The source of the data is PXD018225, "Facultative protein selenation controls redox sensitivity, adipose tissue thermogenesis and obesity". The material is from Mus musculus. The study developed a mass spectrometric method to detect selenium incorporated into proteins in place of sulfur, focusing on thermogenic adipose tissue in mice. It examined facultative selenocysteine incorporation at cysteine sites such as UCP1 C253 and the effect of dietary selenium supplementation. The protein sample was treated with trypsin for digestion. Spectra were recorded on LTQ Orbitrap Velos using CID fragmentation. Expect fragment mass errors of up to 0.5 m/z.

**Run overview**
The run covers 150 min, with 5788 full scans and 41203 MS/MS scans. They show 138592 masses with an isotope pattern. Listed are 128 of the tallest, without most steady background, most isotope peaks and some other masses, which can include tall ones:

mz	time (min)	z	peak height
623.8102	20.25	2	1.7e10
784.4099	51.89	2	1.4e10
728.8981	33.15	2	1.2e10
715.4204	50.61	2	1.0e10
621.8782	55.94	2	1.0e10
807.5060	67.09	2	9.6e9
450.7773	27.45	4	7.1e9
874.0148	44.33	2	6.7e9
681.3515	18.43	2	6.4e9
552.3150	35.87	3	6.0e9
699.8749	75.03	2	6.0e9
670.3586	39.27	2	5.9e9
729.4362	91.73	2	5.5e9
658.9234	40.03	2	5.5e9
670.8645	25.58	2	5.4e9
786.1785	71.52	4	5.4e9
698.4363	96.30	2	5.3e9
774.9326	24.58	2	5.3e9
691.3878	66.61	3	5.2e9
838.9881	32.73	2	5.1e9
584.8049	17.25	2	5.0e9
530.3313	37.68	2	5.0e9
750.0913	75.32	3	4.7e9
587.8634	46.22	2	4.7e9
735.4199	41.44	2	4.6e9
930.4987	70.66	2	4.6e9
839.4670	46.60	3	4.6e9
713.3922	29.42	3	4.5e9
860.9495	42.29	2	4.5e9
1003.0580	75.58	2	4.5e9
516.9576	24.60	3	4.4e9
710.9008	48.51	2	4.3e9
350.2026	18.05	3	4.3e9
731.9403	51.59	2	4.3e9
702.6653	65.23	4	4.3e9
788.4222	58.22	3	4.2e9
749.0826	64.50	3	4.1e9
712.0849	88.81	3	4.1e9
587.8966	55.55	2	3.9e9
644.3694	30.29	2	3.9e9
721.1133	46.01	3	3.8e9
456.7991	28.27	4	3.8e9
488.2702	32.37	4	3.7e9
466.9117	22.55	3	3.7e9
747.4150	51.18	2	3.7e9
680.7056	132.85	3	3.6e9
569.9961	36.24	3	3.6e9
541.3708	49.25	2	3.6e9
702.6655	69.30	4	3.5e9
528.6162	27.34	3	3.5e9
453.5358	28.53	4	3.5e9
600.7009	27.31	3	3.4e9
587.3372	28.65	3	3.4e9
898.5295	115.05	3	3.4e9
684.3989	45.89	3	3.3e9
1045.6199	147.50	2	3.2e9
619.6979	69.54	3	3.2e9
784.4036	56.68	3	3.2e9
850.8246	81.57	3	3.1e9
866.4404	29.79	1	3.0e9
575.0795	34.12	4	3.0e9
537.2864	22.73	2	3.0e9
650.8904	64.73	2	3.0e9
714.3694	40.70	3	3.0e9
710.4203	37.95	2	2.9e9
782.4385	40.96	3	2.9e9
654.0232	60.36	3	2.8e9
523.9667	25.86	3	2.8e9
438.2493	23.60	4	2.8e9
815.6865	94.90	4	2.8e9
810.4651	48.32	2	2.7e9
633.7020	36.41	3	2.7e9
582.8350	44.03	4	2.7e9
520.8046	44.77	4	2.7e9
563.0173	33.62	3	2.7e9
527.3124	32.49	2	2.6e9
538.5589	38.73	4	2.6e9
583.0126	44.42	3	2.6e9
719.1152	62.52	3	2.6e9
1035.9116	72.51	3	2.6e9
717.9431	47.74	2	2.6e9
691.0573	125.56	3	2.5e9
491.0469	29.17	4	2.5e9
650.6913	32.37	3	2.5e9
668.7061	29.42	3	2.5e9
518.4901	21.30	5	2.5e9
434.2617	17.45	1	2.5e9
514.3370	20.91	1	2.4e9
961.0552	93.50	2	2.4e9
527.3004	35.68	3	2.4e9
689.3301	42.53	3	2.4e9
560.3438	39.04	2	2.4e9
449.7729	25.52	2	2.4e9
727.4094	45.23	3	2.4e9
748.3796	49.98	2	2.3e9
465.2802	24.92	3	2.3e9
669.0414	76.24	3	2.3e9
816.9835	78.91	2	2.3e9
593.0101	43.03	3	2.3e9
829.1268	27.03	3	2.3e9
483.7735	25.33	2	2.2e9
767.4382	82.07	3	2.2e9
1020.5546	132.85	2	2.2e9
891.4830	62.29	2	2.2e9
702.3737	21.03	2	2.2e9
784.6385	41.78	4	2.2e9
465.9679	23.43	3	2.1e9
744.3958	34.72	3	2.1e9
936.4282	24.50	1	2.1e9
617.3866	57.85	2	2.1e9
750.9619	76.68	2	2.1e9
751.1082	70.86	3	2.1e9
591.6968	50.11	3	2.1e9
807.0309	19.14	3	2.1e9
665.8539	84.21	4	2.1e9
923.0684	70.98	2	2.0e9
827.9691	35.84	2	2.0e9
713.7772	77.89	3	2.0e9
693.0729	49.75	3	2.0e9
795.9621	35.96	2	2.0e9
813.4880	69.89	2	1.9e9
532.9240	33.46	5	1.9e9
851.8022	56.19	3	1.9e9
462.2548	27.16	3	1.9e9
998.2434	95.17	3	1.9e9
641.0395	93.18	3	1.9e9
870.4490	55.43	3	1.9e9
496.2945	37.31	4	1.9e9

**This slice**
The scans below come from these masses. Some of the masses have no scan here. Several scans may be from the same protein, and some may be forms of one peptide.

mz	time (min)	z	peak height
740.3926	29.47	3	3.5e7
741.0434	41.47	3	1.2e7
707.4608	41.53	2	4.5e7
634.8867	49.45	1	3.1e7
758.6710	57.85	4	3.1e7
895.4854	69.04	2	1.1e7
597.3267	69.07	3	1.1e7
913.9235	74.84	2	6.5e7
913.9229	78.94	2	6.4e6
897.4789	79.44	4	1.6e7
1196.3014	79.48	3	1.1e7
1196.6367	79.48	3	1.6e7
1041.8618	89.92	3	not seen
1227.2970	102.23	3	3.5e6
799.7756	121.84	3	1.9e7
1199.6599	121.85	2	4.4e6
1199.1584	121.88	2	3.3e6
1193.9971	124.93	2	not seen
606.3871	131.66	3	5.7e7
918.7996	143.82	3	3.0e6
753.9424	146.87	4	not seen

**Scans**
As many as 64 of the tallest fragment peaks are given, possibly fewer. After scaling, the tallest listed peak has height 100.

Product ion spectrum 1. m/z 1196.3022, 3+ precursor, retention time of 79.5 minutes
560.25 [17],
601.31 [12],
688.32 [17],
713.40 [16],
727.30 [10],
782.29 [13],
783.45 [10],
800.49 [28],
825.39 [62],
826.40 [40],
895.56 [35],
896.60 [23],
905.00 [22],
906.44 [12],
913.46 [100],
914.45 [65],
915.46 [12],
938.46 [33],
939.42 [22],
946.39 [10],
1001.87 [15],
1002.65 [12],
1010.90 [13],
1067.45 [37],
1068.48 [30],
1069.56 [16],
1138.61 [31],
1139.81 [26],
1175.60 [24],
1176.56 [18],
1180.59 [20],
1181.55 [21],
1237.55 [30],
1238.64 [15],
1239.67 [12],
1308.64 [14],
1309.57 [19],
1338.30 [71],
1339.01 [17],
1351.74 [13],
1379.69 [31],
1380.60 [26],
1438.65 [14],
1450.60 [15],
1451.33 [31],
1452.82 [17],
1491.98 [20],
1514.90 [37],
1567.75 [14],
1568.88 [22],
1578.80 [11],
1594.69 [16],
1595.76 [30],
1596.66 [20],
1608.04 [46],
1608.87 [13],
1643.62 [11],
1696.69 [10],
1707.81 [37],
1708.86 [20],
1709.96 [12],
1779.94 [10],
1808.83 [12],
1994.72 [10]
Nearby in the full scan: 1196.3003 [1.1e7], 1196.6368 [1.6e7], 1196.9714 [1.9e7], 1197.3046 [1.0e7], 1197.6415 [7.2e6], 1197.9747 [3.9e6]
Best hit: [TMT6plex]-GQQGLSLPQVNTDQLALSQAQLEIHQGEAQR
Confidence in the match: 99%
Not ruled out: none found
Peak labels:
560.25 [17] (y5),
601.31 [12] (?),
688.32 [17] (y6),
713.40 [16] (b5),
727.30 [10] (?),
782.29 [13] (?),
783.45 [10] (?),
800.49 [28] (b6),
825.39 [62] (y7),
826.40 [40] (y7 isotope),
895.56 [35] (b7-H2O),
896.60 [23] (b7-H2O isotope),
905.00 [22] (b15^2),
906.44 [12] (?),
913.46 [100] (b7),
914.45 [65] (b7 isotope),
915.46 [12] (?),
938.46 [33] (y8),
939.42 [22] (y8 isotope),
946.39 [10] (y17^2),
1001.87 [15] (?),
1002.65 [12] (?),
1010.90 [13] (y18^2),
1067.45 [37] (y9),
1068.48 [30] (y9 isotope),
1069.56 [16] (?),
1138.61 [31] (b9),
1139.81 [26] (b9 isotope),
1175.60 [24] (y21^2),
1176.56 [18] (?),
1180.59 [20] (y10),
1181.55 [21] (?),
1237.55 [30] (b10),
1238.64 [15] (b10 isotope),
1239.67 [12] (?),
1308.64 [14] (y11),
1309.57 [19] (?),
1338.30 [71] (?),
1339.01 [17] (?),
1351.74 [13] (b11),
1379.69 [31] (y12),
1380.60 [26] (y12 isotope),
1438.65 [14] (?),
1450.60 [15] (b25^2),
1451.33 [31] (?),
1452.82 [17] (b12),
1491.98 [20] (?),
1514.90 [37] (?),
1567.75 [14] (b13),
1568.88 [22] (?),
1578.80 [11] (?),
1594.69 [16] (y14),
1595.76 [30] (?),
1596.66 [20] (?),
1608.04 [46] (?),
1608.87 [13] (?),
1643.62 [11] (?),
1696.69 [10] (?),
1707.81 [37] (y15),
1708.86 [20] (y15 isotope),
1709.96 [12] (?),
1779.94 [10] (?),
1808.83 [12] (b15),
1994.72 [10] (?)

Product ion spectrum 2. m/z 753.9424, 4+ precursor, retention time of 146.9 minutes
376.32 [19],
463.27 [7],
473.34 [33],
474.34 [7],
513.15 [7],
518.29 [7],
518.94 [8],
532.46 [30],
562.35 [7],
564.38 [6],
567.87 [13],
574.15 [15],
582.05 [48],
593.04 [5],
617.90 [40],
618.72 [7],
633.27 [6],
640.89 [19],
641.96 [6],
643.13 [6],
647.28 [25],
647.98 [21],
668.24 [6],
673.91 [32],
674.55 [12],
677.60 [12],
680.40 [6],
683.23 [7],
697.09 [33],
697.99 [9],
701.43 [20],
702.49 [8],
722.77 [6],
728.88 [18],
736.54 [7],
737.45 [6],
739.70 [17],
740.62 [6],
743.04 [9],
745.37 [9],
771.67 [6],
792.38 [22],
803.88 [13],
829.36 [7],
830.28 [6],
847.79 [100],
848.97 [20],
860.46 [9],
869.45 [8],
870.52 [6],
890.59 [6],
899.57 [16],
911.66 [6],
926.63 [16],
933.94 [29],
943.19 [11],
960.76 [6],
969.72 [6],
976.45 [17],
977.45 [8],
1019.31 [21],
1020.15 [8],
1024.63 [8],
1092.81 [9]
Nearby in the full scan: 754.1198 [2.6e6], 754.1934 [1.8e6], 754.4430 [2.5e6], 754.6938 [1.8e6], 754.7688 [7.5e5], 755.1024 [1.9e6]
Best hit: [TMT6plex]-K[TMT6plex]VNVPVLGLVQNMSVFQC[Nethylmaleimide]PK[TMT6plex]
Confidence in the match: 99%
Not ruled out: none found
Peak labels:
376.32 [19] (y1),
463.27 [7] (?),
473.34 [33] (y2),
474.34 [7] (y2 isotope),
513.15 [7] (?),
518.29 [7] (?),
518.94 [8] (?),
532.46 [30] (?),
562.35 [7] (?),
564.38 [6] (?),
567.87 [13] (?),
574.15 [15] (?),
582.05 [48] (y7^2),
593.04 [5] (?),
617.90 [40] (?),
618.72 [7] (?),
633.27 [6] (?),
640.89 [19] (?),
641.96 [6] (?),
643.13 [6] (?),
647.28 [25] (?),
647.98 [21] (?),
668.24 [6] (?),
673.91 [32] (?),
674.55 [12] (?),
677.60 [12] (?),
680.40 [6] (?),
683.23 [7] (?),
697.09 [33] (?),
697.99 [9] (?),
701.43 [20] (y3),
702.49 [8] (y3 isotope),
722.77 [6] (?),
728.88 [18] (?),
736.54 [7] (?),
737.45 [6] (?),
739.70 [17] (b10^2),
740.62 [6] (?),
743.04 [9] (?),
745.37 [9] (?),
771.67 [6] (?),
792.38 [22] (?),
803.88 [13] (b11^2),
829.36 [7] (y4),
830.28 [6] (?),
847.79 [100] (?),
848.97 [20] (?),
860.46 [9] (b12^2),
869.45 [8] (?),
870.52 [6] (?),
890.59 [6] (?),
899.57 [16] (b4),
911.66 [6] (?),
926.63 [16] (?),
933.94 [29] (?),
943.19 [11] (?),
960.76 [6] (?),
969.72 [6] (b14^2),
976.45 [17] (y5),
977.45 [8] (y5 isotope),
1019.31 [21] (b15^2),
1020.15 [8] (?),
1024.63 [8] (?),
1092.81 [9] (b16^2)

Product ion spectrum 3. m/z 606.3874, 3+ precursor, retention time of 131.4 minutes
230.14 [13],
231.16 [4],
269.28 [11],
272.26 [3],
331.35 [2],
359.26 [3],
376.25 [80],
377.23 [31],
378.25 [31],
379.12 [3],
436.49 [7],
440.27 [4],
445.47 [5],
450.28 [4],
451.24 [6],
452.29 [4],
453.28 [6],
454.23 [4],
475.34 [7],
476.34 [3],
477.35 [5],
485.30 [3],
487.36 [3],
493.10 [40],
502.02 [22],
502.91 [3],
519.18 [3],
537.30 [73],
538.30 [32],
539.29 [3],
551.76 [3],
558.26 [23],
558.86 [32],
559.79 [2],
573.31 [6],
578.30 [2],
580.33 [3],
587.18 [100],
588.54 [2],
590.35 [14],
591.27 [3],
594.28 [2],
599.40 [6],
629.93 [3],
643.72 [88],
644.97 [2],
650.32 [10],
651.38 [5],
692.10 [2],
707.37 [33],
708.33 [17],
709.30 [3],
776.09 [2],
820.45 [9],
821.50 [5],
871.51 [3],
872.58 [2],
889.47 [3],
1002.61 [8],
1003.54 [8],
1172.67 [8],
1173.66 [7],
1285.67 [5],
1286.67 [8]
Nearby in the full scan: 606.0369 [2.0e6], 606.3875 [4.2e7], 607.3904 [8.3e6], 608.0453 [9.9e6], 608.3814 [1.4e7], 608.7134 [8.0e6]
Best hit: [TMT6plex]-WDLGLNK[TMT6plex]K[TMT6plex]R
Confidence in the match: 90%
Not ruled out: none found
Peak labels:
230.14 [13] (?),
231.16 [4] (?),
269.28 [11] (?),
272.26 [3] (?),
331.35 [2] (?),
359.26 [3] (?),
376.25 [80] (?),
377.23 [31] (?),
378.25 [31] (?),
379.12 [3] (?),
436.49 [7] (?),
440.27 [4] (?),
445.47 [5] (?),
450.28 [4] (?),
451.24 [6] (?),
452.29 [4] (?),
453.28 [6] (?),
454.23 [4] (?),
475.34 [7] (?),
476.34 [3] (?),
477.35 [5] (?),
485.30 [3] (?),
487.36 [3] (?),
493.10 [40] (?),
502.02 [22] (y4^2),
502.91 [3] (?),
519.18 [3] (?),
537.30 [73] (?),
538.30 [32] (?),
539.29 [3] (?),
551.76 [3] (?),
558.26 [23] (?),
558.86 [32] (y5^2),
559.79 [2] (?),
573.31 [6] (?),
578.30 [2] (?),
580.33 [3] (?),
587.18 [100] (y6^2),
588.54 [2] (?),
590.35 [14] (?),
591.27 [3] (?),
594.28 [2] (?),
599.40 [6] (?),
629.93 [3] (?),
643.72 [88] (y7^2 or b7^2),
644.97 [2] (?),
650.32 [10] (?),
651.38 [5] (?),
692.10 [2] (?),
707.37 [33] (?),
708.33 [17] (?),
709.30 [3] (?),
776.09 [2] (?),
820.45 [9] (?),
821.50 [5] (?),
871.51 [3] (y3-H2O),
872.58 [2] (?),
889.47 [3] (y3),
1002.61 [8] (?),
1003.54 [8] (y4),
1172.67 [8] (?),
1173.66 [7] (?),
1285.67 [5] (b7),
1286.67 [8] (y7)

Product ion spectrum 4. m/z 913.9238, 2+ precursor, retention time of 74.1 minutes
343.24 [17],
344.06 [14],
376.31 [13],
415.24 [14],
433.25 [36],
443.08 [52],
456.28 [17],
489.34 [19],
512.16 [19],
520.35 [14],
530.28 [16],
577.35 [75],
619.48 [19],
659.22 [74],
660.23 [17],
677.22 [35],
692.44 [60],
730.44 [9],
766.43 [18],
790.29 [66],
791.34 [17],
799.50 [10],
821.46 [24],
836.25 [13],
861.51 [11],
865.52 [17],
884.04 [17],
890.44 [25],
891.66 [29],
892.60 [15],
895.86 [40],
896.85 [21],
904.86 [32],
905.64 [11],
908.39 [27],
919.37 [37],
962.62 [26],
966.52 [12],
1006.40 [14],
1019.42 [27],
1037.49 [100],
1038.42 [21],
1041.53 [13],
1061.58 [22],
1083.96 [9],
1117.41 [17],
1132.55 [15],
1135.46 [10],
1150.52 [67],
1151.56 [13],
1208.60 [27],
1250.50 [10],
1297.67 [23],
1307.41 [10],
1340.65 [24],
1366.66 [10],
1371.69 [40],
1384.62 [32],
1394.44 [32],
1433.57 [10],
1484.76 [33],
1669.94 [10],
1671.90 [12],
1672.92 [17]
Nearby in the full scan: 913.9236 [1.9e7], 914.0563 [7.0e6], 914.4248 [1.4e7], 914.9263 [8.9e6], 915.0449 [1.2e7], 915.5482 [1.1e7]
Best hit: C[Nethylmaleimide]DVSFLESEDGSGK[TMT6plex]
Confidence in the match: 99%
Not ruled out: none found
Peak labels:
343.24 [17] (?),
344.06 [14] (b2),
376.31 [13] (y1),
415.24 [14] (y2-H2O or a3),
433.25 [36] (y2),
443.08 [52] (b3),
456.28 [17] (?),
489.34 [19] (?),
512.16 [19] (b4-H2O),
520.35 [14] (y3),
530.28 [16] (b4),
577.35 [75] (y4),
619.48 [19] (?),
659.22 [74] (b5-H2O),
660.23 [17] (b5-H2O isotope),
677.22 [35] (b5),
692.44 [60] (y5),
730.44 [9] (?),
766.43 [18] (?),
790.29 [66] (b6),
791.34 [17] (b6 isotope),
799.50 [10] (?),
821.46 [24] (y6),
836.25 [13] (?),
861.51 [11] (?),
865.52 [17] (?),
884.04 [17] (?),
890.44 [25] (y7-H2O),
891.66 [29] (?),
892.60 [15] (?),
895.86 [40] (?),
896.85 [21] (?),
904.86 [32] (p-H2O^2),
905.64 [11] (?),
908.39 [27] (y7),
919.37 [37] (b7),
962.62 [26] (?),
966.52 [12] (?),
1006.40 [14] (b8),
1019.42 [27] (y8-H2O),
1037.49 [100] (y8),
1038.42 [21] (y8 isotope),
1041.53 [13] (?),
1061.58 [22] (?),
1083.96 [9] (?),
1117.41 [17] (b9-H2O),
1132.55 [15] (y9-H2O),
1135.46 [10] (b9),
1150.52 [67] (y9),
1151.56 [13] (y9 isotope),
1208.60 [27] (?),
1250.50 [10] (b10),
1297.67 [23] (y10),
1307.41 [10] (b11),
1340.65 [24] (?),
1366.66 [10] (y11-H2O),
1371.69 [40] (?),
1384.62 [32] (y11),
1394.44 [32] (b12),
1433.57 [10] (b13-H2O),
1484.76 [33] (?),
1669.94 [10] (?),
1671.90 [12] (?),
1672.92 [17] (?)

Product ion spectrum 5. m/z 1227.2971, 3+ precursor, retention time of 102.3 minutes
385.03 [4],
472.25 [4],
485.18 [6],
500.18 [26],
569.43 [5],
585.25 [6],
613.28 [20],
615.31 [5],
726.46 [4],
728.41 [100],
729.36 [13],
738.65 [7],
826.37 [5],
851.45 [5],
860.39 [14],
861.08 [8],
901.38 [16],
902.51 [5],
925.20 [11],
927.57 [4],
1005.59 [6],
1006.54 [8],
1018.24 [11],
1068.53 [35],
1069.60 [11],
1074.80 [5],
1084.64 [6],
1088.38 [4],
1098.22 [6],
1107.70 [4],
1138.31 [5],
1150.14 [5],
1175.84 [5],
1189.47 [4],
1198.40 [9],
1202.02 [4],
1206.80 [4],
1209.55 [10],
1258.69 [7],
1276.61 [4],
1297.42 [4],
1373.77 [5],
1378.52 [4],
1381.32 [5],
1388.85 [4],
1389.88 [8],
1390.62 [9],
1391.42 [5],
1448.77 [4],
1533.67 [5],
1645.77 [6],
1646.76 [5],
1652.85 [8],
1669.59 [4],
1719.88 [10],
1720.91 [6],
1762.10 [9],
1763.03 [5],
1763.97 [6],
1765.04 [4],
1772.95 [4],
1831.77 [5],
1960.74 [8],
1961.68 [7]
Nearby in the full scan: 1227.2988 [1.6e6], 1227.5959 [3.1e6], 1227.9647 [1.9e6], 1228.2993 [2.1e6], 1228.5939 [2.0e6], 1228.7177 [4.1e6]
Best hit: [TMT6plex]-IGWSLDSC[Nethylmaleimide]STQLGEEPFSYGYGGTGK[TMT6plex]K[TMT6plex]
Confidence in the match: 99%
Not ruled out: none found
Peak labels:
385.03 [4] (?),
472.25 [4] (?),
485.18 [6] (?),
500.18 [26] (?),
569.43 [5] (?),
585.25 [6] (?),
613.28 [20] (y8^2),
615.31 [5] (?),
726.46 [4] (?),
728.41 [100] (?),
729.36 [13] (?),
738.65 [7] (?),
826.37 [5] (?),
851.45 [5] (?),
860.39 [14] (y12^2),
861.08 [8] (?),
901.38 [16] (b6),
902.51 [5] (b6 isotope),
925.20 [11] (y13^2),
927.57 [4] (?),
1005.59 [6] (y6),
1006.54 [8] (?),
1018.24 [11] (y15^2),
1068.53 [35] (?),
1069.60 [11] (?),
1074.80 [5] (y16^2),
1084.64 [6] (?),
1088.38 [4] (?),
1098.22 [6] (?),
1107.70 [4] (?),
1138.31 [5] (?),
1150.14 [5] (?),
1175.84 [5] (?),
1189.47 [4] (?),
1198.40 [9] (b8-H2O),
1202.02 [4] (?),
1206.80 [4] (?),
1209.55 [10] (?),
1258.69 [7] (?),
1276.61 [4] (?),
1297.42 [4] (?),
1373.77 [5] (?),
1378.52 [4] (?),
1381.32 [5] (?),
1388.85 [4] (y9),
1389.88 [8] (?),
1390.62 [9] (y21^2),
1391.42 [5] (?),
1448.77 [4] (?),
1533.67 [5] (?),
1645.77 [6] (b12),
1646.76 [5] (b12 isotope),
1652.85 [8] (b26^2),
1669.59 [4] (?),
1719.88 [10] (y12),
1720.91 [6] (y12 isotope),
1762.10 [9] (?),
1763.03 [5] (?),
1763.97 [6] (?),
1765.04 [4] (?),
1772.95 [4] (?),
1831.77 [5] (b14),
1960.74 [8] (b15),
1961.68 [7] (b15 isotope)

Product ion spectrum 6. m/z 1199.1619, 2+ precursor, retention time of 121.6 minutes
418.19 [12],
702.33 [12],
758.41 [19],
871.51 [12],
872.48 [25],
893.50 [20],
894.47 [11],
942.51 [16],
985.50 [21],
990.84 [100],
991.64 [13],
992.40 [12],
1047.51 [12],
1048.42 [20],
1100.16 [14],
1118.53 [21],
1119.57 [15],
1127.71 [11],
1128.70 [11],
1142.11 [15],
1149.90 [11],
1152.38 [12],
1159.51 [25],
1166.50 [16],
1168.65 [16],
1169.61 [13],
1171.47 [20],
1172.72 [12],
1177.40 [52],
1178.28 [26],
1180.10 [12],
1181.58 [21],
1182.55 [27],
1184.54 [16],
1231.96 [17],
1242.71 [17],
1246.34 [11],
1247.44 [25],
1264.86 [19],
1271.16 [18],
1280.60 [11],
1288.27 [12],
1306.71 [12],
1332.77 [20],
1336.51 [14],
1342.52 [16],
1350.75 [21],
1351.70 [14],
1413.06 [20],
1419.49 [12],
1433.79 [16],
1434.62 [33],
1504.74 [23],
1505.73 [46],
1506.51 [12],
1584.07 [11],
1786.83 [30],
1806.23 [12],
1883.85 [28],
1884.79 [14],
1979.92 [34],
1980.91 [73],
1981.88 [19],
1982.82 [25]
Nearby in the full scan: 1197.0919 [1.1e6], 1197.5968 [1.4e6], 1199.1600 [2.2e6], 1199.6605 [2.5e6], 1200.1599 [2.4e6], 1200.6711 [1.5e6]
Best hit: [TMT6plex]-TSPPPAIATTIAMTLGNDLQR
Confidence in the match: 90%
Not ruled out: none found
Peak labels:
418.19 [12] (b2),
702.33 [12] (y6),
758.41 [19] (?),
871.51 [12] (?),
872.48 [25] (?),
893.50 [20] (b7),
894.47 [11] (b7 isotope),
942.51 [16] (?),
985.50 [21] (?),
990.84 [100] (y19^2),
991.64 [13] (?),
992.40 [12] (?),
1047.51 [12] (y9),
1048.42 [20] (?),
1100.16 [14] (?),
1118.53 [21] (y10),
1119.57 [15] (y10 isotope),
1127.71 [11] (?),
1128.70 [11] (?),
1142.11 [15] (?),
1149.90 [11] (?),
1152.38 [12] (?),
1159.51 [25] (?),
1166.50 [16] (b10),
1168.65 [16] (?),
1169.61 [13] (?),
1171.47 [20] (?),
1172.72 [12] (?),
1177.40 [52] (?),
1178.28 [26] (?),
1180.10 [12] (?),
1181.58 [21] (?),
1182.55 [27] (?),
1184.54 [16] (?),
1231.96 [17] (?),
1242.71 [17] (?),
1246.34 [11] (?),
1247.44 [25] (?),
1264.86 [19] (?),
1271.16 [18] (?),
1280.60 [11] (?),
1288.27 [12] (?),
1306.71 [12] (?),
1332.77 [20] (b12-H2O or y12),
1336.51 [14] (?),
1342.52 [16] (?),
1350.75 [21] (b12),
1351.70 [14] (b12 isotope),
1413.06 [20] (?),
1419.49 [12] (?),
1433.79 [16] (y13),
1434.62 [33] (?),
1504.74 [23] (y14),
1505.73 [46] (?),
1506.51 [12] (?),
1584.07 [11] (?),
1786.83 [30] (?),
1806.23 [12] (?),
1883.85 [28] (?),
1884.79 [14] (?),
1979.92 [34] (y19),
1980.91 [73] (?),
1981.88 [19] (?),
1982.82 [25] (?)

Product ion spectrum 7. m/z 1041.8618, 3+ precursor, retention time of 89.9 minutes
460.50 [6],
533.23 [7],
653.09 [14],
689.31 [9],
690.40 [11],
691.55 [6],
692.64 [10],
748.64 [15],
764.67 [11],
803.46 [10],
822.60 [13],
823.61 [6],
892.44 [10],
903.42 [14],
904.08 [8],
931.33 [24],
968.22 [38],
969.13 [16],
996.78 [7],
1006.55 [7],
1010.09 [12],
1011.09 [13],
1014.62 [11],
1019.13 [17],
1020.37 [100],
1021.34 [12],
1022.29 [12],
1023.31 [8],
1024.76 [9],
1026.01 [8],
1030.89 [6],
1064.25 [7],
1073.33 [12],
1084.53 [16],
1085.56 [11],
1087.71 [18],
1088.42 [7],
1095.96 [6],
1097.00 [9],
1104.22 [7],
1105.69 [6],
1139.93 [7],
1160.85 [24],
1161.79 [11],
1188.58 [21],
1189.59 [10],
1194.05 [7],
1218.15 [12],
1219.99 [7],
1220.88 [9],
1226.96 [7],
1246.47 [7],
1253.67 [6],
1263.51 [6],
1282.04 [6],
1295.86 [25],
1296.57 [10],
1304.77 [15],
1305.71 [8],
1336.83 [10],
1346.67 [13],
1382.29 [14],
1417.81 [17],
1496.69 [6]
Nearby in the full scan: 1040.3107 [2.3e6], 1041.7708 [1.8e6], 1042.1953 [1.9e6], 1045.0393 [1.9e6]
Best hit: [TMT6plex]-MHPALSAFPSN[Deamidated]IFYEGSLQNGVTAADR
Confidence in the match: 75%
Not ruled out: [TMT6plex]-MHPALSAFPSNIFYEGSLQNGVTAADR picked at isotope +1, 5%
The 1 Da shift has two readings: isotope or deamidation.
Peak labels under the best match:
460.50 [6] (?),
533.23 [7] (y5),
653.09 [14] (?),
689.31 [9] (y7),
690.40 [11] (?),
691.55 [6] (?),
692.64 [10] (b11^2),
748.64 [15] (?),
764.67 [11] (?),
803.46 [10] (y8),
822.60 [13] (b13^2),
823.61 [6] (?),
892.44 [10] (?),
903.42 [14] (?),
904.08 [8] (b14^2),
931.33 [24] (y9),
968.22 [38] (b15^2),
969.13 [16] (?),
996.78 [7] (?),
1006.55 [7] (?),
1010.09 [12] (?),
1011.09 [13] (?),
1014.62 [11] (?),
1019.13 [17] (?),
1020.37 [100] (y19^2),
1021.34 [12] (?),
1022.29 [12] (?),
1023.31 [8] (?),
1024.76 [9] (?),
1026.01 [8] (?),
1030.89 [6] (?),
1064.25 [7] (?),
1073.33 [12] (?),
1084.53 [16] (b8),
1085.56 [11] (b8 isotope),
1087.71 [18] (?),
1088.42 [7] (?),
1095.96 [6] (?),
1097.00 [9] (b18^2),
1104.22 [7] (?),
1105.69 [6] (?),
1139.93 [7] (?),
1160.85 [24] (b19^2),
1161.79 [11] (?),
1188.58 [21] (y12),
1189.59 [10] (y12 isotope),
1194.05 [7] (?),
1218.15 [12] (b20^2),
1219.99 [7] (?),
1220.88 [9] (?),
1226.96 [7] (?),
1246.47 [7] (b21^2),
1253.67 [6] (?),
1263.51 [6] (?),
1282.04 [6] (?),
1295.86 [25] (?),
1296.57 [10] (b22^2),
1304.77 [15] (y25-H2O^2),
1305.71 [8] (?),
1336.83 [10] (?),
1346.67 [13] (b23^2),
1382.29 [14] (y26^2 or b24^2),
1417.81 [17] (b25^2),
1496.69 [6] (b12)

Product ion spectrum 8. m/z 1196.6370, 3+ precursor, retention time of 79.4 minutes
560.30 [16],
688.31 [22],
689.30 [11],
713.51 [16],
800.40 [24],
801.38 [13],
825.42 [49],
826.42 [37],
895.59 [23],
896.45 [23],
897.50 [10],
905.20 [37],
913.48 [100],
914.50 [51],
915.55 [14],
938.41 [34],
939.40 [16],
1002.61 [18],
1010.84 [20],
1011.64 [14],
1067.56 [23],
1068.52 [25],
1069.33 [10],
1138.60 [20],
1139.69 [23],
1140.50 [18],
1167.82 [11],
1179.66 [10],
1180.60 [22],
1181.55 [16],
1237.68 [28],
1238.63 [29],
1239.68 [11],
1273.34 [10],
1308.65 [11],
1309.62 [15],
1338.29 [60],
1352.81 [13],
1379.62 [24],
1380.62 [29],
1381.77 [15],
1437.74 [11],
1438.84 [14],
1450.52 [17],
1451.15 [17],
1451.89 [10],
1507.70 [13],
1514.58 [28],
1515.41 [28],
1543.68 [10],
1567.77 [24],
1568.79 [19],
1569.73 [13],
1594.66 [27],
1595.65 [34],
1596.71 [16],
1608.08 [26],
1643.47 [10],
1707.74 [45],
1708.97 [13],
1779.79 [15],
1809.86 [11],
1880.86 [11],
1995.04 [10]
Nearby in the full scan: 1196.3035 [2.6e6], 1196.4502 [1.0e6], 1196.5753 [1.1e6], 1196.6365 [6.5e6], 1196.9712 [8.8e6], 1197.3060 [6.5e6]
Best hit: [TMT6plex]-GQQGLSLPQVN[Deamidated]TDQLALSQAQLEIHQGEAQR
Confidence in the match: 30%
Not ruled out: [TMT6plex]-GQQGLSLPQ[Deamidated]VNTDQLALSQAQLEIHQGEAQR, 20%; [TMT6plex]-GQQGLSLPQVNTDQLALSQAQLEIHQGEAQR picked at isotope +1, 10%; [TMT6plex]-GQQGLSLPQVNTDQ[Deamidated]LALSQAQLEIHQGEAQR, 10%
Peak labels under the best match:
560.30 [16] (y5),
688.31 [22] (y6),
689.30 [11] (y6 isotope),
713.51 [16] (b5),
800.40 [24] (b6),
801.38 [13] (b6 isotope),
825.42 [49] (y7),
826.42 [37] (?),
895.59 [23] (?),
896.45 [23] (b7-NH3 or b15-H2O^2),
897.50 [10] (?),
905.20 [37] (b15^2),
913.48 [100] (b7),
914.50 [51] (b7 isotope),
915.55 [14] (?),
938.41 [34] (y8),
939.40 [16] (y8 isotope),
1002.61 [18] (?),
1010.84 [20] (?),
1011.64 [14] (?),
1067.56 [23] (y9),
1068.52 [25] (y19^2),
1069.33 [10] (?),
1138.60 [20] (b9),
1139.69 [23] (?),
1140.50 [18] (?),
1167.82 [11] (?),
1179.66 [10] (?),
1180.60 [22] (y10),
1181.55 [16] (y10 isotope),
1237.68 [28] (b10),
1238.63 [29] (?),
1239.68 [11] (?),
1273.34 [10] (?),
1308.65 [11] (y11),
1309.62 [15] (?),
1338.29 [60] (y24^2),
1352.81 [13] (b11),
1379.62 [24] (y12),
1380.62 [29] (?),
1381.77 [15] (?),
1437.74 [11] (?),
1438.84 [14] (?),
1450.52 [17] (?),
1451.15 [17] (b25^2),
1451.89 [10] (?),
1507.70 [13] (y13),
1514.58 [28] (?),
1515.41 [28] (?),
1543.68 [10] (b27^2),
1567.77 [24] (?),
1568.79 [19] (?),
1569.73 [13] (?),
1594.66 [27] (y14),
1595.65 [34] (?),
1596.71 [16] (?),
1608.08 [26] (b28^2),
1643.47 [10] (b29^2),
1707.74 [45] (y15),
1708.97 [13] (?),
1779.79 [15] (?),
1809.86 [11] (b15),
1880.86 [11] (b16),
1995.04 [10] (?)

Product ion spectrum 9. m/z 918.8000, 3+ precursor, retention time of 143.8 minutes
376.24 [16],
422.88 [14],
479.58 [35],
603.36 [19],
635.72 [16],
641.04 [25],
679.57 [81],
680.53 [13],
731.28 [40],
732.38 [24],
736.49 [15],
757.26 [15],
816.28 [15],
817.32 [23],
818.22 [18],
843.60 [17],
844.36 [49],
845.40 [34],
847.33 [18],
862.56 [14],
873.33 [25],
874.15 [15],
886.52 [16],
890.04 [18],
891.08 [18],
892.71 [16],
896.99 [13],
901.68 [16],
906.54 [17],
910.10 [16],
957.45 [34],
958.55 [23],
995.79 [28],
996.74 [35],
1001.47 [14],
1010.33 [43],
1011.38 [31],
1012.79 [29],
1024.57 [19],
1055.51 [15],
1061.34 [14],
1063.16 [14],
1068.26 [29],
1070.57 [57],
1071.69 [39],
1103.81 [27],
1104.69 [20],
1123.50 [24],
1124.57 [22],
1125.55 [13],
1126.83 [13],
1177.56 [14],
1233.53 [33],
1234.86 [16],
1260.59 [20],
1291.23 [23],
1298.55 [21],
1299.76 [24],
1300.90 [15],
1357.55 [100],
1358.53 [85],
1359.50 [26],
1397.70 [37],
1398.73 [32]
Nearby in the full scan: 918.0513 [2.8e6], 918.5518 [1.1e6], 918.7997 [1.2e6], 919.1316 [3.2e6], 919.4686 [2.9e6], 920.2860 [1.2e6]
Best hit: [TMT6plex]-STPTDLILC[Nethylmaleimide]VPHLYSC[Nethylmaleimide]LEDR
Confidence in the match: 99%
Not ruled out: none found
Peak labels:
376.24 [16] (?),
422.88 [14] (?),
479.58 [35] (?),
603.36 [19] (?),
635.72 [16] (?),
641.04 [25] (?),
679.57 [81] (y10^2),
680.53 [13] (?),
731.28 [40] (b5),
732.38 [24] (b5 isotope),
736.49 [15] (?),
757.26 [15] (?),
816.28 [15] (b12^2),
817.32 [23] (?),
818.22 [18] (?),
843.60 [17] (?),
844.36 [49] (b6),
845.40 [34] (b6 isotope),
847.33 [18] (y6),
862.56 [14] (?),
873.33 [25] (?),
874.15 [15] (?),
886.52 [16] (?),
890.04 [18] (?),
891.08 [18] (?),
892.71 [16] (?),
896.99 [13] (?),
901.68 [16] (?),
906.54 [17] (?),
910.10 [16] (?),
957.45 [34] (b7),
958.55 [23] (b7 isotope),
995.79 [28] (?),
996.74 [35] (?),
1001.47 [14] (?),
1010.33 [43] (y7),
1011.38 [31] (y7 isotope),
1012.79 [29] (?),
1024.57 [19] (?),
1055.51 [15] (?),
1061.34 [14] (?),
1063.16 [14] (?),
1068.26 [29] (?),
1070.57 [57] (b8),
1071.69 [39] (b8 isotope),
1103.81 [27] (?),
1104.69 [20] (?),
1123.50 [24] (y8),
1124.57 [22] (?),
1125.55 [13] (?),
1126.83 [13] (?),
1177.56 [14] (?),
1233.53 [33] (b18^2),
1234.86 [16] (?),
1260.59 [20] (y9),
1291.23 [23] (?),
1298.55 [21] (b9),
1299.76 [24] (?),
1300.90 [15] (?),
1357.55 [100] (y10),
1358.53 [85] (y10 isotope),
1359.50 [26] (?),
1397.70 [37] (b10),
1398.73 [32] (b10 isotope)

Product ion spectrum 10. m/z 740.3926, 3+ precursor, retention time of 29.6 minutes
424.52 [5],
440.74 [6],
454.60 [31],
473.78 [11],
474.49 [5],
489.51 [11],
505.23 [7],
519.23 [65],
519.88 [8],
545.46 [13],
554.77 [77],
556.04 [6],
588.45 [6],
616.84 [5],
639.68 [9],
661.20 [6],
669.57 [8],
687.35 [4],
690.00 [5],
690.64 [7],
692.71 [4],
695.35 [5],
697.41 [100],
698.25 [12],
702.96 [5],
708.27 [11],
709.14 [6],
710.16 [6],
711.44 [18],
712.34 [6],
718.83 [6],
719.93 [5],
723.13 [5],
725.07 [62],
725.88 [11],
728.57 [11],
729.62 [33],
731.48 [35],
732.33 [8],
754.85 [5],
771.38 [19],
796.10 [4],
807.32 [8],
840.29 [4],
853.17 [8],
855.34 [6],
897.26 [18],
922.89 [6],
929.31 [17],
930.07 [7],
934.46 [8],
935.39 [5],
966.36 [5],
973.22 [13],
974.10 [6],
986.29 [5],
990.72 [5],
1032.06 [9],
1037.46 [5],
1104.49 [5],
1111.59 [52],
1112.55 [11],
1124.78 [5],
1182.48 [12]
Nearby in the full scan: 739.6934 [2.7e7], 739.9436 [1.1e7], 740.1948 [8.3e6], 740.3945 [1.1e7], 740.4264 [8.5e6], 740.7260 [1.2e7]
Best hit: [TMT6plex]-DTVPEHEAPSSEPVLNLR
Confidence in the match: 99%
Not ruled out: none found
Peak labels:
424.52 [5] (?),
440.74 [6] (?),
454.60 [31] (b6^2),
473.78 [11] (?),
474.49 [5] (?),
489.51 [11] (?),
505.23 [7] (?),
519.23 [65] (b7^2),
519.88 [8] (?),
545.46 [13] (?),
554.77 [77] (b8^2),
556.04 [6] (?),
588.45 [6] (?),
616.84 [5] (?),
639.68 [9] (?),
661.20 [6] (?),
669.57 [8] (?),
687.35 [4] (?),
690.00 [5] (?),
690.64 [7] (?),
692.71 [4] (?),
695.35 [5] (?),
697.41 [100] (?),
698.25 [12] (?),
702.96 [5] (?),
708.27 [11] (?),
709.14 [6] (?),
710.16 [6] (?),
711.44 [18] (y6),
712.34 [6] (y6 isotope),
718.83 [6] (?),
719.93 [5] (?),
723.13 [5] (?),
725.07 [62] (y13^2),
725.88 [11] (?),
728.57 [11] (?),
729.62 [33] (?),
731.48 [35] (?),
732.33 [8] (?),
754.85 [5] (b12^2),
771.38 [19] (b5),
796.10 [4] (?),
807.32 [8] (?),
840.29 [4] (?),
853.17 [8] (b14^2),
855.34 [6] (?),
897.26 [18] (?),
922.89 [6] (?),
929.31 [17] (?),
930.07 [7] (?),
934.46 [8] (?),
935.39 [5] (?),
966.36 [5] (?),
973.22 [13] (?),
974.10 [6] (?),
986.29 [5] (?),
990.72 [5] (?),
1032.06 [9] (?),
1037.46 [5] (b7),
1104.49 [5] (?),
1111.59 [52] (y10),
1112.55 [11] (y10 isotope),
1124.78 [5] (?),
1182.48 [12] (?)

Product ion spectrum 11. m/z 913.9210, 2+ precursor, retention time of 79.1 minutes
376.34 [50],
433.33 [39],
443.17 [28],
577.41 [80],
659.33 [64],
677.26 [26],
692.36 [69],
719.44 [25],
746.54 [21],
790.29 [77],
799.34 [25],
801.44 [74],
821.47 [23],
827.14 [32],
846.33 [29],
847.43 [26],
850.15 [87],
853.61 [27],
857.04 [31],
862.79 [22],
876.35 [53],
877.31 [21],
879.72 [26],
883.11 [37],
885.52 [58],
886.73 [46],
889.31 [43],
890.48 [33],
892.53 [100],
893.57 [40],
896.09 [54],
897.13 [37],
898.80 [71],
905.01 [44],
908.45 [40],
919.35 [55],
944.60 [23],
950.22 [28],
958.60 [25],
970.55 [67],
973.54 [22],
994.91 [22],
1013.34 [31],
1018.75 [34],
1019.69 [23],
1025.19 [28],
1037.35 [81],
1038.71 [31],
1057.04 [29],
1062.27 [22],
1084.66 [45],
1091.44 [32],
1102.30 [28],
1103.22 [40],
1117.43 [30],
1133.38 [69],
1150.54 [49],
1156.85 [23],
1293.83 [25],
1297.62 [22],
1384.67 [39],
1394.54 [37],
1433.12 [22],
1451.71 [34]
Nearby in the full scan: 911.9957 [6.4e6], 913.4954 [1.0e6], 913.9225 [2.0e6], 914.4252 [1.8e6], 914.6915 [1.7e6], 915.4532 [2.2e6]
Same precursor as scan 4, but 5 min later. Recurring here: scan 4's y4, y5, y6, y7, y8, y9, y10 and y11.
Best hit: C[Nethylmaleimide]DVSFLESEDGSGK[TMT6plex]
Confidence in the match: 99%
Not ruled out: none found
Peak labels:
376.34 [50] (y1),
433.33 [39] (y2),
443.17 [28] (b3),
577.41 [80] (y4),
659.33 [64] (b5-H2O),
677.26 [26] (b5),
692.36 [69] (y5),
719.44 [25] (?),
746.54 [21] (?),
790.29 [77] (b6),
799.34 [25] (?),
801.44 [74] (?),
821.47 [23] (y6),
827.14 [32] (?),
846.33 [29] (?),
847.43 [26] (?),
850.15 [87] (?),
853.61 [27] (?),
857.04 [31] (?),
862.79 [22] (?),
876.35 [53] (?),
877.31 [21] (?),
879.72 [26] (?),
883.11 [37] (?),
885.52 [58] (?),
886.73 [46] (?),
889.31 [43] (?),
890.48 [33] (?),
892.53 [100] (?),
893.57 [40] (?),
896.09 [54] (?),
897.13 [37] (?),
898.80 [71] (?),
905.01 [44] (p-H2O^2),
908.45 [40] (y7),
919.35 [55] (b7),
944.60 [23] (?),
950.22 [28] (?),
958.60 [25] (?),
970.55 [67] (?),
973.54 [22] (?),
994.91 [22] (?),
1013.34 [31] (?),
1018.75 [34] (?),
1019.69 [23] (?),
1025.19 [28] (?),
1037.35 [81] (y8),
1038.71 [31] (?),
1057.04 [29] (?),
1062.27 [22] (?),
1084.66 [45] (?),
1091.44 [32] (?),
1102.30 [28] (?),
1103.22 [40] (?),
1117.43 [30] (b9-H2O),
1133.38 [69] (?),
1150.54 [49] (y9),
1156.85 [23] (?),
1293.83 [25] (?),
1297.62 [22] (y10),
1384.67 [39] (y11),
1394.54 [37] (b12),
1433.12 [22] (?),
1451.71 [34] (?)

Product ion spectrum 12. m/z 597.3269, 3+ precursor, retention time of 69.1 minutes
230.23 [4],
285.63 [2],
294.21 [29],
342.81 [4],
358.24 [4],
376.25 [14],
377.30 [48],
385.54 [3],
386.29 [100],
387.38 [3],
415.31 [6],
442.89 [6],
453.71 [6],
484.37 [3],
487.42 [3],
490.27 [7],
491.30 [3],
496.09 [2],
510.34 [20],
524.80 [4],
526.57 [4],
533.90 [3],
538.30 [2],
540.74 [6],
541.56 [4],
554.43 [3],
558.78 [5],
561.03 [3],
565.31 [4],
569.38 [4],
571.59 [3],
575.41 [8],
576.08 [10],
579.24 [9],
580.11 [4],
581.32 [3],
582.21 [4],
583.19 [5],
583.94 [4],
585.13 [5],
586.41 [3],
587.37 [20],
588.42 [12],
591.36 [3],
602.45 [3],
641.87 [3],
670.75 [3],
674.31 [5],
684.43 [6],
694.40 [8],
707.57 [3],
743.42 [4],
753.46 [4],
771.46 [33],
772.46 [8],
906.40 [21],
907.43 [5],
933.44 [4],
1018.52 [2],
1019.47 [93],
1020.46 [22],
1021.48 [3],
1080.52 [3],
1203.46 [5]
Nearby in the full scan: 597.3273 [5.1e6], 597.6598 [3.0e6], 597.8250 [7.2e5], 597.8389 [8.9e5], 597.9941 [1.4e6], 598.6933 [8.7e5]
Best hit: [TMT6plex]-GIC[Nethylmaleimide]DYLPSPNK[TMT6plex]
Confidence in the match: 99%
Not ruled out: none found
Peak labels:
230.23 [4] (?),
285.63 [2] (?),
294.21 [29] (y3^2),
342.81 [4] (?),
358.24 [4] (y1-H2O),
376.25 [14] (y1),
377.30 [48] (y5-H2O^2),
385.54 [3] (?),
386.29 [100] (y5^2),
387.38 [3] (?),
415.31 [6] (?),
442.89 [6] (y6^2),
453.71 [6] (b5^2),
484.37 [3] (?),
487.42 [3] (?),
490.27 [7] (y2),
491.30 [3] (y2 isotope),
496.09 [2] (?),
510.34 [20] (b6^2),
524.80 [4] (?),
526.57 [4] (?),
533.90 [3] (?),
538.30 [2] (?),
540.74 [6] (?),
541.56 [4] (?),
554.43 [3] (?),
558.78 [5] (b7^2),
561.03 [3] (?),
565.31 [4] (?),
569.38 [4] (y3-H2O),
571.59 [3] (?),
575.41 [8] (?),
576.08 [10] (?),
579.24 [9] (?),
580.11 [4] (?),
581.32 [3] (?),
582.21 [4] (?),
583.19 [5] (?),
583.94 [4] (?),
585.13 [5] (?),
586.41 [3] (?),
587.37 [20] (y3),
588.42 [12] (?),
591.36 [3] (?),
602.45 [3] (b8^2),
641.87 [3] (?),
670.75 [3] (?),
674.31 [5] (y4),
684.43 [6] (?),
694.40 [8] (?),
707.57 [3] (?),
743.42 [4] (?),
753.46 [4] (y5-H2O),
771.46 [33] (y5),
772.46 [8] (y5 isotope),
906.40 [21] (b5),
907.43 [5] (b5 isotope),
933.44 [4] (?),
1018.52 [2] (?),
1019.47 [93] (b6),
1020.46 [22] (b6 isotope),
1021.48 [3] (?),
1080.52 [3] (?),
1203.46 [5] (?)

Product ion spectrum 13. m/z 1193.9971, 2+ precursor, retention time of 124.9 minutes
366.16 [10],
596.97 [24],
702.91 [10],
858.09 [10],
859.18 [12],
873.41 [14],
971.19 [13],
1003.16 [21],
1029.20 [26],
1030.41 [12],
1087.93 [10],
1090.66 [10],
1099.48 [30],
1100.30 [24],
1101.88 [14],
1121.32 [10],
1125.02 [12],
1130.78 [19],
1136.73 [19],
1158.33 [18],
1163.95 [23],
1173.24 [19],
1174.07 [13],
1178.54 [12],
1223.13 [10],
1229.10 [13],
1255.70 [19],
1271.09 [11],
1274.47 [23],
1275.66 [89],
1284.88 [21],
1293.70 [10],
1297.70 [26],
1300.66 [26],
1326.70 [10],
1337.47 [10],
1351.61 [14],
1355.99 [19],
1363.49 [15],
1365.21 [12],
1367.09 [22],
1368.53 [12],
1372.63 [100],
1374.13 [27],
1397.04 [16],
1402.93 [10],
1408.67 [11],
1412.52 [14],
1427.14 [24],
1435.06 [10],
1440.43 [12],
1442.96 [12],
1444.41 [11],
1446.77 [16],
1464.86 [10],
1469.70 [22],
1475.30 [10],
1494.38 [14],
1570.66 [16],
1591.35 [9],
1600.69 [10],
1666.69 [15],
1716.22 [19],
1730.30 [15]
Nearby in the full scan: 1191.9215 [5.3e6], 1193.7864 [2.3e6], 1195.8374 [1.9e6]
Best hit: none found

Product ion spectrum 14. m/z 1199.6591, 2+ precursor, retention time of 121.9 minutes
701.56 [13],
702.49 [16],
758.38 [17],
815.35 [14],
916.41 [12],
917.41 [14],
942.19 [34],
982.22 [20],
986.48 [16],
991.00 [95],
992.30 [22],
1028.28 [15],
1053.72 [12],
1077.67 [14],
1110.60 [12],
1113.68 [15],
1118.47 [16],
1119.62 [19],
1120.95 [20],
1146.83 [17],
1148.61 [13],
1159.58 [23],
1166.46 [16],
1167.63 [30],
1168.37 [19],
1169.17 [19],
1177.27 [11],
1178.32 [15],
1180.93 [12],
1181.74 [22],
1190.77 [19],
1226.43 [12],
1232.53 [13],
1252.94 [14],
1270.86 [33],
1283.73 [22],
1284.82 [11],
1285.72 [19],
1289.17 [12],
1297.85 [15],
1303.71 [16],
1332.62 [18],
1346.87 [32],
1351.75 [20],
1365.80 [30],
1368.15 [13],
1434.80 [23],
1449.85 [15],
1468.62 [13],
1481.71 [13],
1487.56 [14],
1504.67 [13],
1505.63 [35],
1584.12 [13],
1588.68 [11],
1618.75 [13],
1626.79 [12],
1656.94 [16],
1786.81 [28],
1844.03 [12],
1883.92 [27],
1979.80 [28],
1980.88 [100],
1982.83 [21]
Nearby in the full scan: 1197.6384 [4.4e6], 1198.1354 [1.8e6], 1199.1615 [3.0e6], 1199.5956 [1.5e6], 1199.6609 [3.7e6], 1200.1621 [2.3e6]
Best hit: [TMT6plex]-TSPPPAIATTIAMTLGNDLQR picked at isotope +1
Confidence in the match: 50%
Not ruled out: [TMT6plex]-TSPPPAIATTIAMTLGN[Deamidated]DLQR, 15%
The 1 Da shift has two readings: isotope or deamidation.
Peak labels under the best match:
701.56 [13] (?),
702.49 [16] (y6),
758.38 [17] (?),
815.35 [14] (y7),
916.41 [12] (y8),
917.41 [14] (?),
942.19 [34] (y18^2),
982.22 [20] (?),
986.48 [16] (?),
991.00 [95] (y19^2),
992.30 [22] (?),
1028.28 [15] (?),
1053.72 [12] (?),
1077.67 [14] (?),
1110.60 [12] (?),
1113.68 [15] (?),
1118.47 [16] (y10),
1119.62 [19] (?),
1120.95 [20] (?),
1146.83 [17] (?),
1148.61 [13] (b10-H2O),
1159.58 [23] (?),
1166.46 [16] (?),
1167.63 [30] (?),
1168.37 [19] (?),
1169.17 [19] (?),
1177.27 [11] (?),
1178.32 [15] (?),
1180.93 [12] (?),
1181.74 [22] (?),
1190.77 [19] (?),
1226.43 [12] (?),
1232.53 [13] (?),
1252.94 [14] (?),
1270.86 [33] (?),
1283.73 [22] (?),
1284.82 [11] (?),
1285.72 [19] (?),
1289.17 [12] (?),
1297.85 [15] (?),
1303.71 [16] (?),
1332.62 [18] (y12),
1346.87 [32] (?),
1351.75 [20] (?),
1365.80 [30] (?),
1368.15 [13] (?),
1434.80 [23] (?),
1449.85 [15] (?),
1468.62 [13] (?),
1481.71 [13] (b13),
1487.56 [14] (?),
1504.67 [13] (y14),
1505.63 [35] (?),
1584.12 [13] (?),
1588.68 [11] (?),
1618.75 [13] (?),
1626.79 [12] (?),
1656.94 [16] (?),
1786.81 [28] (?),
1844.03 [12] (?),
1883.92 [27] (?),
1979.80 [28] (?),
1980.88 [100] (?),
1982.83 [21] (?)

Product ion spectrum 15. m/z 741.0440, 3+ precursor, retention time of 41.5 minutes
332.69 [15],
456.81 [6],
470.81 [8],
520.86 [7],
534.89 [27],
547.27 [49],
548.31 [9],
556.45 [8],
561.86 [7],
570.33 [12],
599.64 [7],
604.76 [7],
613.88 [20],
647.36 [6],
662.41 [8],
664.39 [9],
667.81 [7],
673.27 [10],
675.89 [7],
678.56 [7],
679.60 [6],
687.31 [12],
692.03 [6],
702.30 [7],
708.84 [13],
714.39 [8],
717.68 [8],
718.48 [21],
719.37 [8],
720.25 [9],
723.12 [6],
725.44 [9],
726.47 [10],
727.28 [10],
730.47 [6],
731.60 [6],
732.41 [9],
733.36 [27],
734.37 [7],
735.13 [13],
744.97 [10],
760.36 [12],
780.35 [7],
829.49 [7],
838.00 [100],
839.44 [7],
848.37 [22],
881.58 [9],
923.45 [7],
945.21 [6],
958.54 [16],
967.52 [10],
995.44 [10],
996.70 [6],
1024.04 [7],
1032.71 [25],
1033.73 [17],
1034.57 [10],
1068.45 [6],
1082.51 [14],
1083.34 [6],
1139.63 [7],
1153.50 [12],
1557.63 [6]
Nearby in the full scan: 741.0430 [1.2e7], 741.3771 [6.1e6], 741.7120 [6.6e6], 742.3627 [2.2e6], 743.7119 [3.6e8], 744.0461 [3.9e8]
Best hit: [TMT6plex]-YRDLYQASFDADSATLR
Confidence in the match: 99%
Not ruled out: none found
Peak labels:
332.69 [15] (b3^2),
456.81 [6] (?),
470.81 [8] (b5^2),
520.86 [7] (?),
534.89 [27] (b6^2),
547.27 [49] (y5),
548.31 [9] (y5 isotope),
556.45 [8] (?),
561.86 [7] (?),
570.33 [12] (b7^2),
599.64 [7] (?),
604.76 [7] (?),
613.88 [20] (b8^2),
647.36 [6] (b3-NH3),
662.41 [8] (y6),
664.39 [9] (b3),
667.81 [7] (?),
673.27 [10] (?),
675.89 [7] (?),
678.56 [7] (?),
679.60 [6] (?),
687.31 [12] (b9^2),
692.03 [6] (?),
702.30 [7] (?),
708.84 [13] (?),
714.39 [8] (?),
717.68 [8] (?),
718.48 [21] (?),
719.37 [8] (?),
720.25 [9] (?),
723.12 [6] (?),
725.44 [9] (?),
726.47 [10] (?),
727.28 [10] (?),
730.47 [6] (?),
731.60 [6] (?),
732.41 [9] (?),
733.36 [27] (y7),
734.37 [7] (y7 isotope),
735.13 [13] (p-H2O^3),
744.97 [10] (b10^2),
760.36 [12] (b4-NH3),
780.35 [7] (b11^2),
829.49 [7] (?),
838.00 [100] (b12^2),
839.44 [7] (?),
848.37 [22] (y8),
881.58 [9] (b13^2),
923.45 [7] (b5-NH3),
945.21 [6] (?),
958.54 [16] (b15-H2O^2),
967.52 [10] (b15^2),
995.44 [10] (y9),
996.70 [6] (?),
1024.04 [7] (b16^2),
1032.71 [25] (?),
1033.73 [17] (?),
1034.57 [10] (?),
1068.45 [6] (b6),
1082.51 [14] (y10),
1083.34 [6] (y10 isotope),
1139.63 [7] (b7),
1153.50 [12] (y11),
1557.63 [6] (y14)

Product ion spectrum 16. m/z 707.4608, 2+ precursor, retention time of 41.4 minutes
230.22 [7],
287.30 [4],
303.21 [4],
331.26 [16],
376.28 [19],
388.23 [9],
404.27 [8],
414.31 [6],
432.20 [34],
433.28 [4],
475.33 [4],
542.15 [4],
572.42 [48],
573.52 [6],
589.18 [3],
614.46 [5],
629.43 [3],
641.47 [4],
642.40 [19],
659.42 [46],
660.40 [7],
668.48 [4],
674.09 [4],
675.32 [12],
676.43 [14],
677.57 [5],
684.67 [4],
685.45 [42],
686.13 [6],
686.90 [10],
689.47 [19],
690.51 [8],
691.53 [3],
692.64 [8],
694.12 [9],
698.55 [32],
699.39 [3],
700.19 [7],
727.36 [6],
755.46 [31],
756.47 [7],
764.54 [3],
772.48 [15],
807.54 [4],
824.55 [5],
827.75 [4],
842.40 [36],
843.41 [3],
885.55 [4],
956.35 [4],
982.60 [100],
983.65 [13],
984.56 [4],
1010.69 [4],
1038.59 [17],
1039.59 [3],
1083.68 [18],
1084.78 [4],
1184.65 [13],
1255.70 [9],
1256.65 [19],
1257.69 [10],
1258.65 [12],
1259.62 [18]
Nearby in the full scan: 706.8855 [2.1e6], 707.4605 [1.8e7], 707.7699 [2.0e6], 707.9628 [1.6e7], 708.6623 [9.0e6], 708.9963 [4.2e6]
Best hit: [TMT6plex]-TTPLLSPVK[TMT6plex]
Confidence in the match: 99%
Not ruled out: none found
Peak labels:
230.22 [7] (?),
287.30 [4] (?),
303.21 [4] (a1),
331.26 [16] (b1),
376.28 [19] (y1),
388.23 [9] (?),
404.27 [8] (a2),
414.31 [6] (b2-H2O),
432.20 [34] (b2),
433.28 [4] (b2 isotope),
475.33 [4] (y2),
542.15 [4] (?),
572.42 [48] (y3),
573.52 [6] (y3 isotope),
589.18 [3] (?),
614.46 [5] (a4),
629.43 [3] (?),
641.47 [4] (y4-H2O),
642.40 [19] (b4),
659.42 [46] (y4),
660.40 [7] (y4 isotope),
668.48 [4] (?),
674.09 [4] (?),
675.32 [12] (?),
676.43 [14] (?),
677.57 [5] (?),
684.67 [4] (?),
685.45 [42] (?),
686.13 [6] (?),
686.90 [10] (?),
689.47 [19] (?),
690.51 [8] (?),
691.53 [3] (?),
692.64 [8] (?),
694.12 [9] (?),
698.55 [32] (p-H2O^2),
699.39 [3] (?),
700.19 [7] (?),
727.36 [6] (?),
755.46 [31] (b5),
756.47 [7] (b5 isotope),
764.54 [3] (?),
772.48 [15] (y5),
807.54 [4] (?),
824.55 [5] (b6-H2O),
827.75 [4] (?),
842.40 [36] (b6),
843.41 [3] (b6 isotope),
885.55 [4] (y6),
956.35 [4] (?),
982.60 [100] (y7),
983.65 [13] (y7 isotope),
984.56 [4] (?),
1010.69 [4] (a8),
1038.59 [17] (b8),
1039.59 [3] (b8 isotope),
1083.68 [18] (y8),
1084.78 [4] (y8 isotope),
1184.65 [13] (?),
1255.70 [9] (?),
1256.65 [19] (?),
1257.69 [10] (?),
1258.65 [12] (?),
1259.62 [18] (?)

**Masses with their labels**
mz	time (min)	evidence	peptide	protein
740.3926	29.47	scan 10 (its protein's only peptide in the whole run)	[TMT6plex]-DTVPEHEAPSSEPVLNLR	Yme1l1 (rests on one peptide)
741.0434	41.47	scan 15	[TMT6plex]-YRDLYQASFDADSATLR	Ints7
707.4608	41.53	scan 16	[TMT6plex]-TTPLLSPVK[TMT6plex]	Ankle2
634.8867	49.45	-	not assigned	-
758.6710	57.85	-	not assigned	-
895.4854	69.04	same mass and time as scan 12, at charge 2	[TMT6plex]-GIC[Nethylmaleimide]DYLPSPNK[TMT6plex]	Ankle2
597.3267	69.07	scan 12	[TMT6plex]-GIC[Nethylmaleimide]DYLPSPNK[TMT6plex]	Ankle2
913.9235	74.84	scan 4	C[Nethylmaleimide]DVSFLESEDGSGK[TMT6plex]	Hk2
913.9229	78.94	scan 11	C[Nethylmaleimide]DVSFLESEDGSGK[TMT6plex]	Hk2
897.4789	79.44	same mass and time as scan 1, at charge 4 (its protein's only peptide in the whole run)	[TMT6plex]-GQQGLSLPQVNTDQLALSQAQLEIHQGEAQR	Fyco1 (rests on one peptide)
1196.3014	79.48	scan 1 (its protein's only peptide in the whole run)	[TMT6plex]-GQQGLSLPQVNTDQLALSQAQLEIHQGEAQR	Fyco1 (rests on one peptide)
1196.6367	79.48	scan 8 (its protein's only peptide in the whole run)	[TMT6plex]-GQQGLSLPQVN[Deamidated]TDQLALSQAQLEIHQGEAQR (only a guess)	Fyco1, if the peptide is right (rests on one peptide)
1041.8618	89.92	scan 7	[TMT6plex]-MHPALSAFPSN[Deamidated]IFYEGSLQNGVTAADR (uncertain)	Upf1, if the peptide is right
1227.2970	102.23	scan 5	[TMT6plex]-IGWSLDSC[Nethylmaleimide]STQLGEEPFSYGYGGTGK[TMT6plex]K[TMT6plex]	Hnrnpul1
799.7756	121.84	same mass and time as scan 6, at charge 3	[TMT6plex]-TSPPPAIATTIAMTLGNDLQR	Ints7
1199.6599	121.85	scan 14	[TMT6plex]-TSPPPAIATTIAMTLGNDLQR picked at isotope +1 (uncertain)	Ints7, if the peptide is right
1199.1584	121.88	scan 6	[TMT6plex]-TSPPPAIATTIAMTLGNDLQR	Ints7
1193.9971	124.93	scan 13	not assigned	-
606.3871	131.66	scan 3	[TMT6plex]-WDLGLNK[TMT6plex]K[TMT6plex]R	Upf1
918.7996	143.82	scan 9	[TMT6plex]-STPTDLILC[Nethylmaleimide]VPHLYSC[Nethylmaleimide]LEDR	a variant or close relative of Ckap5
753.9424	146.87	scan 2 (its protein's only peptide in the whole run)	[TMT6plex]-K[TMT6plex]VNVPVLGLVQNMSVFQC[Nethylmaleimide]PK[TMT6plex]	Nubpl (rests on one peptide)

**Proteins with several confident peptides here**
- Scans 6 and 15: 2 peptides of Integrator complex subunit 7 (Ints7, Q7TQK1). These scans cover residues 643-663 and 685-701 of its 966 residues. Scan 14 may belong here too.
- Scans 12 and 16: 2 peptides of Ankyrin repeat and LEM domain-containing protein 2 (Ankle2, Q6P1H6). These scans cover residues 259-278 of its 964 residues.